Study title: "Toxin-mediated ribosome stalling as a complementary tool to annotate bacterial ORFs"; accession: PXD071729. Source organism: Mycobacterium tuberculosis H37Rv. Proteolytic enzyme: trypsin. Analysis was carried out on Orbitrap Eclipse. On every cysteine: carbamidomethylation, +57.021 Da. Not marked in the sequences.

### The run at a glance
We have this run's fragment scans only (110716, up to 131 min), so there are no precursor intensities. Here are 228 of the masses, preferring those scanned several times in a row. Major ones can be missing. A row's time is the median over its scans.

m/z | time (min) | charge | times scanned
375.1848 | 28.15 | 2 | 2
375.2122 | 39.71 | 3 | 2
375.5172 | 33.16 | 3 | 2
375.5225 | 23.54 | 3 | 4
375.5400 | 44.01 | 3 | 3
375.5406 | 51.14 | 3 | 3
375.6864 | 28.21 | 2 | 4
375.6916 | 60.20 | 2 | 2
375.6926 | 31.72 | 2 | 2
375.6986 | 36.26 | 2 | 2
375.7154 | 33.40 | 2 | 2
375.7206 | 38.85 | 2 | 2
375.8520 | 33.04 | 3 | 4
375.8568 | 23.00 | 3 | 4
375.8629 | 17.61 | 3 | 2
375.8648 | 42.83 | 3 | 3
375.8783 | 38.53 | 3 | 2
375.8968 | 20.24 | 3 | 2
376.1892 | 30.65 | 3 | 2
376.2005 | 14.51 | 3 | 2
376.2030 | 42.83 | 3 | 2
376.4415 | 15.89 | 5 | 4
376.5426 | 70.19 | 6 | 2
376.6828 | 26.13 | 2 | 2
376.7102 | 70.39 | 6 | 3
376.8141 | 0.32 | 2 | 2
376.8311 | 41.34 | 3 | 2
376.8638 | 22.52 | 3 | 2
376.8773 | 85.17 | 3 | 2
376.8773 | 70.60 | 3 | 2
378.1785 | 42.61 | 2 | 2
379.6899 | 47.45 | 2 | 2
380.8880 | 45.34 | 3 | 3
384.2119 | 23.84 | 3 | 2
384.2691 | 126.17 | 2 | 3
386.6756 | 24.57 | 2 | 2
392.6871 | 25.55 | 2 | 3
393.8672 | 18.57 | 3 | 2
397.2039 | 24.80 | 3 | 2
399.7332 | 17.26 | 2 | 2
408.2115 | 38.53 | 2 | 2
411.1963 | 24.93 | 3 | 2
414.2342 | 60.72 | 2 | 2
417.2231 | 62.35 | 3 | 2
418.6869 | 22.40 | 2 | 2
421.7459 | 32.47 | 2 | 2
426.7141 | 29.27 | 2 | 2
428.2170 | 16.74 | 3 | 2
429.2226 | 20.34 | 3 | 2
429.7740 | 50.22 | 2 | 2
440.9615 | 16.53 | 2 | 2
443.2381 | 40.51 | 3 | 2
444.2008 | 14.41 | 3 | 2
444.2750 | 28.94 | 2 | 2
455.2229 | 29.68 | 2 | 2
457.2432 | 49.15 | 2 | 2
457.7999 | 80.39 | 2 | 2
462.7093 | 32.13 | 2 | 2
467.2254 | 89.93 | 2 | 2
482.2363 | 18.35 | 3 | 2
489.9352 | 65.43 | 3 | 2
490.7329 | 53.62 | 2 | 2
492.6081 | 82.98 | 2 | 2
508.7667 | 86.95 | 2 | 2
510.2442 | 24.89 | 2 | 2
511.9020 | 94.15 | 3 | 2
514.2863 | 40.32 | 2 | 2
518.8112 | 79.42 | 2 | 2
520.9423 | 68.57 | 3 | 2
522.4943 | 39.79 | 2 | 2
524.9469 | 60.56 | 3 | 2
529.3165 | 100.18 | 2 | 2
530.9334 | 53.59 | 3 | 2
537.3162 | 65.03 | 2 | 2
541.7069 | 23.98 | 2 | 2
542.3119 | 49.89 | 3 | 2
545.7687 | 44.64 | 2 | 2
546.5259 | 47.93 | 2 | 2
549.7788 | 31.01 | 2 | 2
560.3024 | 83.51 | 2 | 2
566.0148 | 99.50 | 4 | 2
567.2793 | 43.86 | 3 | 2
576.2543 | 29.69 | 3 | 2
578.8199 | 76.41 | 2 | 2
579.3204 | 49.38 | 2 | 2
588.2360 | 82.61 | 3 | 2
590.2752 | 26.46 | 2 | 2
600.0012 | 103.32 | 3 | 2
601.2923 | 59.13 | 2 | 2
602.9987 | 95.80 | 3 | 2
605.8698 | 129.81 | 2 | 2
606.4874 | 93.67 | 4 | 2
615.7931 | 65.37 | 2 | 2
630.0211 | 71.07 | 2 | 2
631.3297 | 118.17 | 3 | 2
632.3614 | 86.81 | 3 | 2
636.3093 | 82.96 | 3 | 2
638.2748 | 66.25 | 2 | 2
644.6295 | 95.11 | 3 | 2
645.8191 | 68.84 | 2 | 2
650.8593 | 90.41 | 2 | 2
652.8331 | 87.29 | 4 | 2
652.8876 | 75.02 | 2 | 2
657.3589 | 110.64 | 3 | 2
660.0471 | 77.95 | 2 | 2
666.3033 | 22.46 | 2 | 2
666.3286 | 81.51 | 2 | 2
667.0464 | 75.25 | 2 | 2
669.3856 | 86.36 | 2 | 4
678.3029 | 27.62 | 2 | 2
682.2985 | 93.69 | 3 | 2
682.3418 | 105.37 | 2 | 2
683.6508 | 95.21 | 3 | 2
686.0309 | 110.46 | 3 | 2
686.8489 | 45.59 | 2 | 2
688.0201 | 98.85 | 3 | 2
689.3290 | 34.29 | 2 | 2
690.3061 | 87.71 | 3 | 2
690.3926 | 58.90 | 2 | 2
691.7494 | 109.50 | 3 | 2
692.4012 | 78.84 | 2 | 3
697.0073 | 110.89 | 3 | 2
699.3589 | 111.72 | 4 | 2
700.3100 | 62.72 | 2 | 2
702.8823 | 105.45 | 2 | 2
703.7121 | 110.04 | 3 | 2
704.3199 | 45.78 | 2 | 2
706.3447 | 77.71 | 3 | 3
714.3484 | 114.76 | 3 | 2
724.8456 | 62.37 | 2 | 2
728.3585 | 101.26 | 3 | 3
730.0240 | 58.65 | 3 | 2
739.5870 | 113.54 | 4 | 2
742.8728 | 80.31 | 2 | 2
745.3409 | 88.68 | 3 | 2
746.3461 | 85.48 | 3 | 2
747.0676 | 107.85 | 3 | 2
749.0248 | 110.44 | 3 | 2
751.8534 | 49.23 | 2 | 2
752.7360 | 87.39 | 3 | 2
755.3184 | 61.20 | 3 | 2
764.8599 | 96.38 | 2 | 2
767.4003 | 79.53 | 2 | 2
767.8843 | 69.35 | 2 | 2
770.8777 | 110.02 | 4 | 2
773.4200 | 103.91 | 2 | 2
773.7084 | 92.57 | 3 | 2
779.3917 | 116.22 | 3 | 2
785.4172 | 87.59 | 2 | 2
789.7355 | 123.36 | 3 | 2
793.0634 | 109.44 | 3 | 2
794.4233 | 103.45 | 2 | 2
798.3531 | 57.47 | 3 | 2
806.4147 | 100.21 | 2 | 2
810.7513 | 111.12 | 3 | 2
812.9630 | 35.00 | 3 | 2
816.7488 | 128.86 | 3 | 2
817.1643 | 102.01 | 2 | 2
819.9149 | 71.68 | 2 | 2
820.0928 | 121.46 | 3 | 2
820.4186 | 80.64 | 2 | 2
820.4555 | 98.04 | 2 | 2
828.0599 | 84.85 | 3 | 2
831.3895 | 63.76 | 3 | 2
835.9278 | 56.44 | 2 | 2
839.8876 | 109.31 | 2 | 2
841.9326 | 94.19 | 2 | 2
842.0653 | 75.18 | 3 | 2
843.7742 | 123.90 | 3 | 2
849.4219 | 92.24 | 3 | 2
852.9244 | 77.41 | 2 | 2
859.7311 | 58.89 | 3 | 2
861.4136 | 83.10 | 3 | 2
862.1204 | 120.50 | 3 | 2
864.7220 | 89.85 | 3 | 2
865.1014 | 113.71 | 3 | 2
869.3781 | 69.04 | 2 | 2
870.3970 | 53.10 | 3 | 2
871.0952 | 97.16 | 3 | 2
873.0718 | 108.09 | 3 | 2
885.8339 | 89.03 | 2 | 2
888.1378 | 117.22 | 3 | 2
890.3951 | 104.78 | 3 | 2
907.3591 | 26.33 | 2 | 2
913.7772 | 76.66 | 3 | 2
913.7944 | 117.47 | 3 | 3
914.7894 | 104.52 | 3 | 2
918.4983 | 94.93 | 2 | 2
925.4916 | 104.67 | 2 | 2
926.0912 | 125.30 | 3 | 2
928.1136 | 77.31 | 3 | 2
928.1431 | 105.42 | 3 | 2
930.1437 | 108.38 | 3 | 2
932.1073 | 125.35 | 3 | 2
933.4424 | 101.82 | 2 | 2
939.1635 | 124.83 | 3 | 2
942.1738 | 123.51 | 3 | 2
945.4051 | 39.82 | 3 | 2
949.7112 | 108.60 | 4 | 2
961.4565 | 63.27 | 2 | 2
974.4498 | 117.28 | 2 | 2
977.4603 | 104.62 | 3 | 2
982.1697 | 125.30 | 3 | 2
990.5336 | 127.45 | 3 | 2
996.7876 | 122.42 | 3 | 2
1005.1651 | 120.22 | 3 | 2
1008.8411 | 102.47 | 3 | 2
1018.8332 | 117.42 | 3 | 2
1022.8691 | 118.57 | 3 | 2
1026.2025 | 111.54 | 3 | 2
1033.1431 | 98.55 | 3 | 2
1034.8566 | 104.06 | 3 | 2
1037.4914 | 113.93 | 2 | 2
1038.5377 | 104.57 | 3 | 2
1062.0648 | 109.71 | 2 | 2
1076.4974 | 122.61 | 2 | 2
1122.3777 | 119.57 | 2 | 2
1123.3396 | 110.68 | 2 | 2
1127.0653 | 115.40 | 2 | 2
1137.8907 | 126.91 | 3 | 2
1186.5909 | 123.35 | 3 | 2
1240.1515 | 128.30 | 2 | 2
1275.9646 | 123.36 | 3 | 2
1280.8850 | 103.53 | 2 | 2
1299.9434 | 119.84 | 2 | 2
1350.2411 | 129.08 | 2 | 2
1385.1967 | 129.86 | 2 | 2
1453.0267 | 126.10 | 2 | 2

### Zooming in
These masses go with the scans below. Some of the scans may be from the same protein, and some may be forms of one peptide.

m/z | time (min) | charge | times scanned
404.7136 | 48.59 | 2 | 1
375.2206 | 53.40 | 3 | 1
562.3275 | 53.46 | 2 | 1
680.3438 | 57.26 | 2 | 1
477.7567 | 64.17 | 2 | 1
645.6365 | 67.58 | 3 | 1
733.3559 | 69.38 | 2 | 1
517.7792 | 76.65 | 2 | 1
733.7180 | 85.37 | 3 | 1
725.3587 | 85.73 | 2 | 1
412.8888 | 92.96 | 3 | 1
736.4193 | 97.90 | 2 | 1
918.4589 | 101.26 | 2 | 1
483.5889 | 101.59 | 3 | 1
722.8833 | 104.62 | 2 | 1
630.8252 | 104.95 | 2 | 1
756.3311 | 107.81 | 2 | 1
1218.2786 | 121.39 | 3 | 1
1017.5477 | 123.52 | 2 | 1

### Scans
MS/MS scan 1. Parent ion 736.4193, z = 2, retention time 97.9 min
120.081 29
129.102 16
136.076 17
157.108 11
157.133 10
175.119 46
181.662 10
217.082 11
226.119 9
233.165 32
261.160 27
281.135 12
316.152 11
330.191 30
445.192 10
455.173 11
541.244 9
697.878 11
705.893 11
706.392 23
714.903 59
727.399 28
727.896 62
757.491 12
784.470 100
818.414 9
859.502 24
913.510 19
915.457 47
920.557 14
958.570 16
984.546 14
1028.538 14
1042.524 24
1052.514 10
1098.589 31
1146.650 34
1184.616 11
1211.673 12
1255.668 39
Rank 1: LFINAEPGAIITGR (90%)
Annotated peaks: 784.470 = y8, 727.896 = precursor-NH3++, 175.119 = y1, 233.165 = a2, 1098.589 = y11, 120.081 = immonium F, 261.160 = b2, 913.510 = y9, 984.546 = y10, 1211.673 = y12, 157.108 = y1-H2O, 226.119 = internal-PGA
Probably co-isolated: TDVELPWEQLDK (2+, m/z 736.87): 217.082 = b2, 316.152 = b3, 445.192 = b4, 915.457 = y7, 1028.538 = y8

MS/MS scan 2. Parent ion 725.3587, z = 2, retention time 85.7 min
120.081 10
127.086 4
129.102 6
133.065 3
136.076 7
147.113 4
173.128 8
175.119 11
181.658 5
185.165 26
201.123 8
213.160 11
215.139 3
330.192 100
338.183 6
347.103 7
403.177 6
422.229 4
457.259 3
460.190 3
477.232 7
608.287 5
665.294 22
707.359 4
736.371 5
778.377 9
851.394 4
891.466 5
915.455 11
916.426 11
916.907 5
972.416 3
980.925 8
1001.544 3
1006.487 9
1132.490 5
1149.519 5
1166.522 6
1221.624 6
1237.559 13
Rank 1: LVACDLIGMGASDK (99%)
Annotated peaks: 185.165 = a2, 665.294 = y7, 1237.559 = y12, 213.160 = b2, 1006.487 = y10, 778.377 = y8, 477.232 = y5, 347.103 = internal-ACD, 1166.522 = y11, 129.102 = y1-H2O, 891.466 = y9, 147.113 = y1, 460.190 = internal-ACDL

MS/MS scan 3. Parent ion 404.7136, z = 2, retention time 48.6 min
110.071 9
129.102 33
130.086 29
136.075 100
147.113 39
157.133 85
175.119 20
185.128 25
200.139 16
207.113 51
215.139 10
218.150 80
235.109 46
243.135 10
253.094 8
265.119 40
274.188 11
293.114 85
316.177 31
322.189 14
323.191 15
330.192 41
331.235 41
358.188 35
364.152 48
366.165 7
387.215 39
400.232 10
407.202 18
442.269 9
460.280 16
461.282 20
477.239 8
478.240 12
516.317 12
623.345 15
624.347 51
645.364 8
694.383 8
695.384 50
Rank 1: YAQLADK (90%)
Annotated peaks: 136.075 = immonium Y, 207.113 = a2, 235.109 = b2, 147.113 = y1, 129.102 = y1-H2O, 130.086 = y1-NH3, 645.364 = y6

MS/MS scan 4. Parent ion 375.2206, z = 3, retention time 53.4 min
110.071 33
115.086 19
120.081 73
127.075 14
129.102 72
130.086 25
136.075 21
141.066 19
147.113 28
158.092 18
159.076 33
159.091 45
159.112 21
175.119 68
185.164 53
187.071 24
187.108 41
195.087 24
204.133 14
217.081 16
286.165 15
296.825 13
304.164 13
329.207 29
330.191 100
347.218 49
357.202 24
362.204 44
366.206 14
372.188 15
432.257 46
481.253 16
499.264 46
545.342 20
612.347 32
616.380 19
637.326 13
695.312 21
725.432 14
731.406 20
Rank 1: LVGEILHGTGK (99%)
Annotated peaks: 129.102 = y1-H2O, 185.164 = a2, 499.264 = y5, 362.204 = y4, 187.108 = y2-NH3, 110.071 = immonium H, 612.347 = y6, 147.113 = y1, 130.086 = y1-NH3, 481.253 = y5-H2O, 725.432 = y7, 204.133 = y2

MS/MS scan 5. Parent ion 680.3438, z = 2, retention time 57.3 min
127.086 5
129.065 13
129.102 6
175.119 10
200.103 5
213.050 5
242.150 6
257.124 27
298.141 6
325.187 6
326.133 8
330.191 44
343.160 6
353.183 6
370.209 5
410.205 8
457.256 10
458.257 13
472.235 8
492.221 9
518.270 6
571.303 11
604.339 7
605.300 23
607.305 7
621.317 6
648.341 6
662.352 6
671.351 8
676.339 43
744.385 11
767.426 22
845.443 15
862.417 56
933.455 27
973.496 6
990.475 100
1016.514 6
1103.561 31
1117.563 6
Rank 1: GAQLGAWASQQSR (99%)
Annotated peaks: 990.475 = y9, 862.417 = y7, 676.339 = y6, 1103.561 = y10, 933.455 = y8, 257.124 = b3, 605.300 = y5, 129.065 = b2, 175.119 = y1, 410.205 = b5-NH3, 607.305 = y11-H2O++, 518.270 = y4, 242.150 = internal-QL, 353.183 = b4-NH3, 200.103 = internal-AQ, 370.209 = b4

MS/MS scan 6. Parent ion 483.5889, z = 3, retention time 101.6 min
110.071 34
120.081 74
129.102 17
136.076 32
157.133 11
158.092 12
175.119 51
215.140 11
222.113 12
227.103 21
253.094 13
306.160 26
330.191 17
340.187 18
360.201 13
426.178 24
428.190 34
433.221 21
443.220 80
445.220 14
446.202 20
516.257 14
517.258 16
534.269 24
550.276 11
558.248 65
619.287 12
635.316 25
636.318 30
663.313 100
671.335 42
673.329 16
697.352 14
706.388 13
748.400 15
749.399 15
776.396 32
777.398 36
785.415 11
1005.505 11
Rank 1: IAPEIVEFW(+3.99)QGR (40%)
Annotated peaks: 120.081 = immonium F, 175.119 = y1, 697.352 = y5, 360.201 = y3, 158.092 = y1-NH3, 550.276 = y4, 157.133 = a2

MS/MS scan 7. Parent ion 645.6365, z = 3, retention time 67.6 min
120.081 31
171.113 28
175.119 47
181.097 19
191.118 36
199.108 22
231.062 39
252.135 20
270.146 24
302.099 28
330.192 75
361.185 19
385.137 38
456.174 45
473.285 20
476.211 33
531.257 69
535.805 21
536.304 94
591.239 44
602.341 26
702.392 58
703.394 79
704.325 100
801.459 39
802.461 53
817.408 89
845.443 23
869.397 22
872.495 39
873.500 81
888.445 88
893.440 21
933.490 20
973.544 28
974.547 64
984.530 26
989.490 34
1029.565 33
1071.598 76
Rank 1: MDDDAQMVAIDKDQLAR (60%)
Annotated peaks: 175.119 = y1, 1029.565 = y9, 845.443 = y7, 893.440 = y16-H2O++
Probably co-isolated: DDATAILDDADR (2+, m/z 645.79): 231.062 = b2, 302.099 = b3, 361.185 = y3, 476.211 = y4, 591.239 = y5, 704.325 = y6, 817.408 = y7, 888.445 = y8, 989.490 = y9

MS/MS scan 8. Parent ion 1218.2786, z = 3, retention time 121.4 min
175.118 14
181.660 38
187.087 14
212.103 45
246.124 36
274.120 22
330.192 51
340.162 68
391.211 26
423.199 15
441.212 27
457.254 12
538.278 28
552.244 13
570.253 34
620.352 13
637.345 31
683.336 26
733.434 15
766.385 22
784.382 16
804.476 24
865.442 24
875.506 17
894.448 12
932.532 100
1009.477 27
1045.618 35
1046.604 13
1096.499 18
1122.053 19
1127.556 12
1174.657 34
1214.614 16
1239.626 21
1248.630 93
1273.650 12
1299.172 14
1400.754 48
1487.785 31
Rank 1: SWPNQTEITVPGVHFVQEDSPEEIGAAIAQFVR as its M+1 isotope (90%)
Annotated peaks: 932.532 = y9, 1248.630 = y23++, 340.162 = internal-PNQ, 1400.754 = y13, 212.103 = internal-PN, 246.124 = a2, 1045.618 = y10, 570.253 = internal-PNQTE, 1174.657 = y11, 637.345 = internal-PGVHFV, 1487.785 = y14, 538.278 = internal-PGVHF, 441.212 = internal-PNQT, 391.211 = internal-PGVH, 683.336 = internal-PNQTEI, 804.476 = y7, 274.120 = b2, 1239.626 = y23-H2O++, 1122.053 = y20++, 875.506 = y8, 733.434 = y6, 175.118 = y1, 620.352 = y5

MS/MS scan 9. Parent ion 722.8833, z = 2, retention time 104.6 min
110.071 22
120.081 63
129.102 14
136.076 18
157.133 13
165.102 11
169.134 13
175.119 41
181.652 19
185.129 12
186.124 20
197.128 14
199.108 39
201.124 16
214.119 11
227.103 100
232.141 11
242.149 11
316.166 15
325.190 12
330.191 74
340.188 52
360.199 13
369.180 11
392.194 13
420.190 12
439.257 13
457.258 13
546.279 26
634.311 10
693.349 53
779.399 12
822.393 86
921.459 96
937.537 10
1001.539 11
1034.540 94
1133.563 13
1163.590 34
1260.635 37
Rank 1: IAPEIVEFWQGR (99%)
Annotated peaks: 227.103 = internal-PE, 921.459 = y7, 1034.540 = y8, 822.393 = y6, 120.081 = immonium F, 693.349 = y5, 340.188 = internal-PEI, 175.119 = y1, 199.108 = internal-PE-CO, 1260.635 = y10, 1163.590 = y9, 546.279 = y4, 439.257 = internal-PEIV, 157.133 = a2, 360.199 = y3, 185.129 = b2, 232.141 = y2

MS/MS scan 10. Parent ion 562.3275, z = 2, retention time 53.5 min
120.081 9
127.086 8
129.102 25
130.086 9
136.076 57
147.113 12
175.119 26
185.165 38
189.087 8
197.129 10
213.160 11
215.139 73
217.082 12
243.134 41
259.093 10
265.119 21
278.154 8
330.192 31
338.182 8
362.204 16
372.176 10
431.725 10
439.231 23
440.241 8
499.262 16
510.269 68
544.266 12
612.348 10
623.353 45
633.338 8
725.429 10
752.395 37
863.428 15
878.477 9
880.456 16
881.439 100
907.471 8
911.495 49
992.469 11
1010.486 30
The same neutral mass as scan 4, at another charge and at about the same time. Shared peaks include that scan's y1, y4, y5, y6 and y7.
Rank 1: LVGEILHGTGK (99%)
Annotated peaks: 911.495 = y9, 185.165 = a2, 129.102 = y1-H2O, 499.262 = y5, 362.204 = y4, 147.113 = y1, 213.160 = b2, 725.429 = y7, 612.348 = y6, 130.086 = y1-NH3
Probably co-isolated: LEQEIATYR (2+, m/z 561.79): 175.119 = y1, 243.134 = b2, 338.182 = y2, 439.231 = y3, 510.269 = y4, 623.353 = y5, 752.395 = y6, 880.456 = y7

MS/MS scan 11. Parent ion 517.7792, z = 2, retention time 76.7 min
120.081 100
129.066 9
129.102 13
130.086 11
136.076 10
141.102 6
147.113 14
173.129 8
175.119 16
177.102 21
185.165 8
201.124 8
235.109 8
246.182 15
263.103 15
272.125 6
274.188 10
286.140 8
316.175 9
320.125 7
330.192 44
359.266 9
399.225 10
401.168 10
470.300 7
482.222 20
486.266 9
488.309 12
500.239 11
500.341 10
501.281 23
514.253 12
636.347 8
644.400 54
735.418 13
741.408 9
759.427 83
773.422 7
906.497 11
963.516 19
Rank 1: AGFDGVELVK (99%)
Annotated peaks: 120.081 = immonium F, 759.427 = y7, 644.400 = y6, 963.516 = y9, 246.182 = y2, 263.103 = internal-FD, 147.113 = y1, 129.102 = y1-H2O, 488.309 = y4, 906.497 = y8, 130.086 = y1-NH3, 399.225 = internal-GVEL, 401.168 = internal-DGVE, 359.266 = y3, 129.066 = b2, 741.408 = y7-H2O, 286.140 = internal-GVE, 235.109 = internal-FD-CO, 320.125 = internal-GFD, 470.300 = y4-H2O, 272.125 = internal-DGV

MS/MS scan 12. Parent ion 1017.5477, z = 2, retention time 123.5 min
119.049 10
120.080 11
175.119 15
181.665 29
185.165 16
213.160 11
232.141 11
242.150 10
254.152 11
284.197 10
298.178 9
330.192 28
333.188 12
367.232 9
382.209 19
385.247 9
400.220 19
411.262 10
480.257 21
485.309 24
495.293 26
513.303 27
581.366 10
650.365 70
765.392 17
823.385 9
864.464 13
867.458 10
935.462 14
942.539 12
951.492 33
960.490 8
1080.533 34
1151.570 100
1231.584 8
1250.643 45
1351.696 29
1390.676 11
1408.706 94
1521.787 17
Rank 1: LGLTGALGTVAESVDGIFTGR (99%)
Annotated peaks: 1151.570 = y11, 1408.706 = y14, 650.365 = y6, 1250.643 = y12, 1080.533 = y10, 951.492 = y9, 1351.696 = y13, 513.303 = b6, 495.293 = b6-H2O, 485.309 = a6, 480.257 = y4, 765.392 = y7, 1521.787 = y15, 175.119 = y1, 864.464 = y8, 333.188 = y3, 120.080 = immonium F, 232.141 = y2, 242.150 = internal-GAL, 284.197 = b3, 367.232 = b4-H2O, 385.247 = b4

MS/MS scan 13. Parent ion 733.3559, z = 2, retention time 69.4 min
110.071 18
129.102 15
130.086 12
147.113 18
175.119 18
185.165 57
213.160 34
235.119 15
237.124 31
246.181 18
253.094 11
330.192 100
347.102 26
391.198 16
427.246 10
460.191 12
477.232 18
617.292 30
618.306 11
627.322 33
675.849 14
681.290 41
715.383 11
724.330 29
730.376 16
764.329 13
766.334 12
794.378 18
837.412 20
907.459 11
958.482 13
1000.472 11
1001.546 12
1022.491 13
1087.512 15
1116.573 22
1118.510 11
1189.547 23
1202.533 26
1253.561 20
Compared with scan 2, this peptide measures about 15.99 Da heavier. Shared peaks include that scan's b2, y1 and y5. Shifted by that mass: scan 2's y7 to 681.290, y8 to 794.378, y9 to 907.459, y10 to 1022.491, y12 to 1253.561.
Rank 1: LVACDLIGM(+15.99)GASDK (99%)
Annotated peaks: 185.165 = a2, 681.290 = y7, 213.160 = b2, 617.292 = y7-CH4SO, 347.102 = internal-ACD, 1253.561 = y12, 477.232 = y5, 794.378 = y8, 147.113 = y1, 730.376 = y8-CH4SO, 129.102 = y1-H2O, 1022.491 = y10, 958.482 = y10-CH4SO, 460.191 = internal-ACDL, 130.086 = y1-NH3, 907.459 = y9
Probably co-isolated: TYDSYLGDDYVR (2+, m/z 733.83): 175.119 = y1, 724.330 = y6, 837.412 = y7, 1000.472 = y8, 1087.512 = y9, 1202.533 = y10

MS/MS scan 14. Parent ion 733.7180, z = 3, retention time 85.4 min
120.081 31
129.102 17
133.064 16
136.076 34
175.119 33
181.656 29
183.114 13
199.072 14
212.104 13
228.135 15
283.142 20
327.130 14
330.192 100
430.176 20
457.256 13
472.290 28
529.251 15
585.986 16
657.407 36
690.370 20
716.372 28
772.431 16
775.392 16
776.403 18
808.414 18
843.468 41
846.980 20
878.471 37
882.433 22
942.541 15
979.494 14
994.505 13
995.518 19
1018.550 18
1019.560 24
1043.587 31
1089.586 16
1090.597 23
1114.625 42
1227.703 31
Rank 1: AGVSEPNAM(+15.99)VLATVADGKPVTR (99%)
Annotated peaks: 1114.625 = y11, 843.468 = y8, 878.471 = y17++, 657.407 = y6, 175.119 = y1, 1227.703 = y12, 1043.587 = y10, 472.290 = y4, 430.176 = internal-PNAM(+15.99), 283.142 = internal-PNA, 772.431 = y7, 942.541 = y9, 228.135 = b3

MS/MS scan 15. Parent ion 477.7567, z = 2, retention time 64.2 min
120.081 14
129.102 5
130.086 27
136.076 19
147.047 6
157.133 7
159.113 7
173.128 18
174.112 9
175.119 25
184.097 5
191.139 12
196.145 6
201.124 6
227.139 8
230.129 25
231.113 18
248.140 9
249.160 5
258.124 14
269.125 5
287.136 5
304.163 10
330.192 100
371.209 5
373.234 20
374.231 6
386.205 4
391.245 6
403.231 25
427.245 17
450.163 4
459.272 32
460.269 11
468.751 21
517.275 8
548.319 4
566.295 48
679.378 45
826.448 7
Rank 1: QFLYVER (99%)
Annotated peaks: 566.295 = y4, 679.378 = y5, 403.231 = y3, 175.119 = y1, 468.751 = precursor-H2O++, 136.076 = immonium Y, 258.124 = b2-H2O, 120.081 = immonium F, 304.163 = y2, 248.140 = a2, 826.448 = y6, 287.136 = y2-NH3, 371.209 = b3-H2O, 386.205 = y3-NH3

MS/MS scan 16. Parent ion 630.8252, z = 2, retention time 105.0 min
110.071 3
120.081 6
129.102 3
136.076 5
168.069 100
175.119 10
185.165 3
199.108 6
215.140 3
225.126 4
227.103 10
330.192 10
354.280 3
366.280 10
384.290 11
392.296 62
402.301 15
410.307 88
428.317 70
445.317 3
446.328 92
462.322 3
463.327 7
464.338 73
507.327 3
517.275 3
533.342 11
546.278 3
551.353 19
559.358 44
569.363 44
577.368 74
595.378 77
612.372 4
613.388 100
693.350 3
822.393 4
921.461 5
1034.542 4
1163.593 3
Compared with scan 9, the neutral mass is about 184.12 Da lighter. Recurring here: that scan's y1, y4, y5, y6, y7, y8 and y9.
Rank 1: PEIVEFWQGR (85%)
Annotated peaks: 227.103 = b2, 175.119 = y1, 199.108 = a2, 120.081 = immonium F, 921.461 = y7, 1034.542 = y8, 822.393 = y6, 1163.593 = y9, 693.350 = y5, 546.278 = y4

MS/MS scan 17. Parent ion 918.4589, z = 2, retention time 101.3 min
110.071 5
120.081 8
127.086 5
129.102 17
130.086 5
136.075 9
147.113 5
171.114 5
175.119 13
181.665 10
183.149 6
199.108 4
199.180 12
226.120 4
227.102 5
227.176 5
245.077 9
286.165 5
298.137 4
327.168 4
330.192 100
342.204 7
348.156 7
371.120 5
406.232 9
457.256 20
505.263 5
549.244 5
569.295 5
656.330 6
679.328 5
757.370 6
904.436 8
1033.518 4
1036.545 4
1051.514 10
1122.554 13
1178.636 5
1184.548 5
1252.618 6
Rank 1: ILDESGVAFFTSYTSAK (99%)
Annotated peaks: 129.102 = y1-H2O, 1122.554 = y10, 199.180 = a2, 1051.514 = y9, 406.232 = y4, 136.075 = immonium Y, 120.081 = immonium F, 904.436 = y8, 342.204 = b3, 656.330 = y6, 757.370 = y7, 569.295 = y5, 130.086 = y1-NH3, 147.113 = y1, 227.176 = b2, 1033.518 = y9-H2O

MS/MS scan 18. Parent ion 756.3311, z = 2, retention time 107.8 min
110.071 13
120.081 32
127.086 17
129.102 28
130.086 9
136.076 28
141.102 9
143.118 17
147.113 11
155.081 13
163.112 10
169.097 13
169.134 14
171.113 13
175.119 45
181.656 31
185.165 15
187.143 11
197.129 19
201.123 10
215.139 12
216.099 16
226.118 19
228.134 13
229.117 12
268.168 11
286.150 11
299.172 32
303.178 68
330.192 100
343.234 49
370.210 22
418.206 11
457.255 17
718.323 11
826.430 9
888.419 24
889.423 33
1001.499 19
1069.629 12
Rank 1: not identified
Some peaks fit a peptide that may have been co-isolated: AVQAVLDEIGPAVIGLNADDQR (3+, m/z 755.40): 171.113 = b2, 175.119 = y1, 299.172 = b3, 303.178 = y2, 370.210 = b4, 418.206 = y3, 826.430 = b8, 888.419 = y8, 1001.499 = y9

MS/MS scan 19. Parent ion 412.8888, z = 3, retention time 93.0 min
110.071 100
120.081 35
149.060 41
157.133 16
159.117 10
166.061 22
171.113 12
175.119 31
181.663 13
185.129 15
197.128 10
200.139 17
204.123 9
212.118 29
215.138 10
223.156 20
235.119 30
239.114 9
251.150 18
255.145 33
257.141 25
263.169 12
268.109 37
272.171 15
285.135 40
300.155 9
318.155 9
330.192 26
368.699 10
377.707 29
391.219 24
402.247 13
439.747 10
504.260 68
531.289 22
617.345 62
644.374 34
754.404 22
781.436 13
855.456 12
Rank 1: NIMPHLEGLGR (99%)
Annotated peaks: 110.071 = immonium H, 644.374 = y6, 175.119 = y1, 257.141 = y5-H2O++, 391.219 = y7++, 531.289 = y5, 200.139 = a2, 781.436 = y7, 402.247 = y4, 439.747 = y8++, 300.155 = internal-LEG

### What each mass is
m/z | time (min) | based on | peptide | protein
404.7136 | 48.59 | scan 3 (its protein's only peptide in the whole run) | YAQLADK | Rv1490 (rests on one peptide)
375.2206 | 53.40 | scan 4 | LVGEILHGTGK | serB1
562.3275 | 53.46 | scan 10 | LVGEILHGTGK | serB1
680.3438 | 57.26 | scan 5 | GAQLGAWASQQSR | pdxH
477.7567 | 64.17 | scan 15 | QFLYVER | Rv0647c
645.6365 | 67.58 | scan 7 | MDDDAQMVAIDKDQLAR (uncertain) | pdxH, if the peptide is right
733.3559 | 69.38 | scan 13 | LVACDLIGM(+15.99)GASDK | dhaA
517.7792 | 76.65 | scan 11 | AGFDGVELVK | Rv0647c
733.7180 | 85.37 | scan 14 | AGVSEPNAM(+15.99)VLATVADGKPVTR | pdxH
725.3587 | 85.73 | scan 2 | LVACDLIGMGASDK | dhaA
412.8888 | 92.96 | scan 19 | NIMPHLEGLGR | dhaA
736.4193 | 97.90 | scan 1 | LFINAEPGAIITGR | dhaA
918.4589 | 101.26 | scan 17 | ILDESGVAFFTSYTSAK | pdxH
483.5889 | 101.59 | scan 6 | IAPEIVEFW(+3.99)QGR (only a guess) | pdxH, if the peptide is right
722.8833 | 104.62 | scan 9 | IAPEIVEFWQGR | pdxH
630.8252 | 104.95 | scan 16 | PEIVEFWQGR | pdxH
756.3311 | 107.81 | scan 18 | unknown | -
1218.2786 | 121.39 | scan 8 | SWPNQTEITVPGVHFVQEDSPEEIGAAIAQFVR as its M+1 isotope | dhaA
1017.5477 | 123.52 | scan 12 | LGLTGALGTVAESVDGIFTGR | serB1

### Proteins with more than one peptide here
- Scans 1, 2, 8, 13 and 19: 4 peptides of Haloalkane dehalogenase 3 (dhaA, P9WMR9). These scans cover residues 48-72, 240-253 and 260-292 of its 300 residues.
- Scans 4, 10 and 12: 2 peptides of Phosphoserine phosphatase SerB1 (serB1, P9WGJ3). These scans cover residues 183-214 of its 308 residues.
- Scans 5, 9, 14, 16 and 17: 5 peptides of Pyridoxine 5'-phosphate oxidase (pdxH, P9WIJ1). These scans cover residues 55-76, 82-98, 145-157 and 193-204 of its 224 residues. Scans 6 and 7 may belong here too.
- Scans 11 and 15: 2 peptides of Uncharacterized protein Rv0647c (Rv0647c, P9WQI1). These scans cover residues 299-308 and 444-450 of its 488 residues.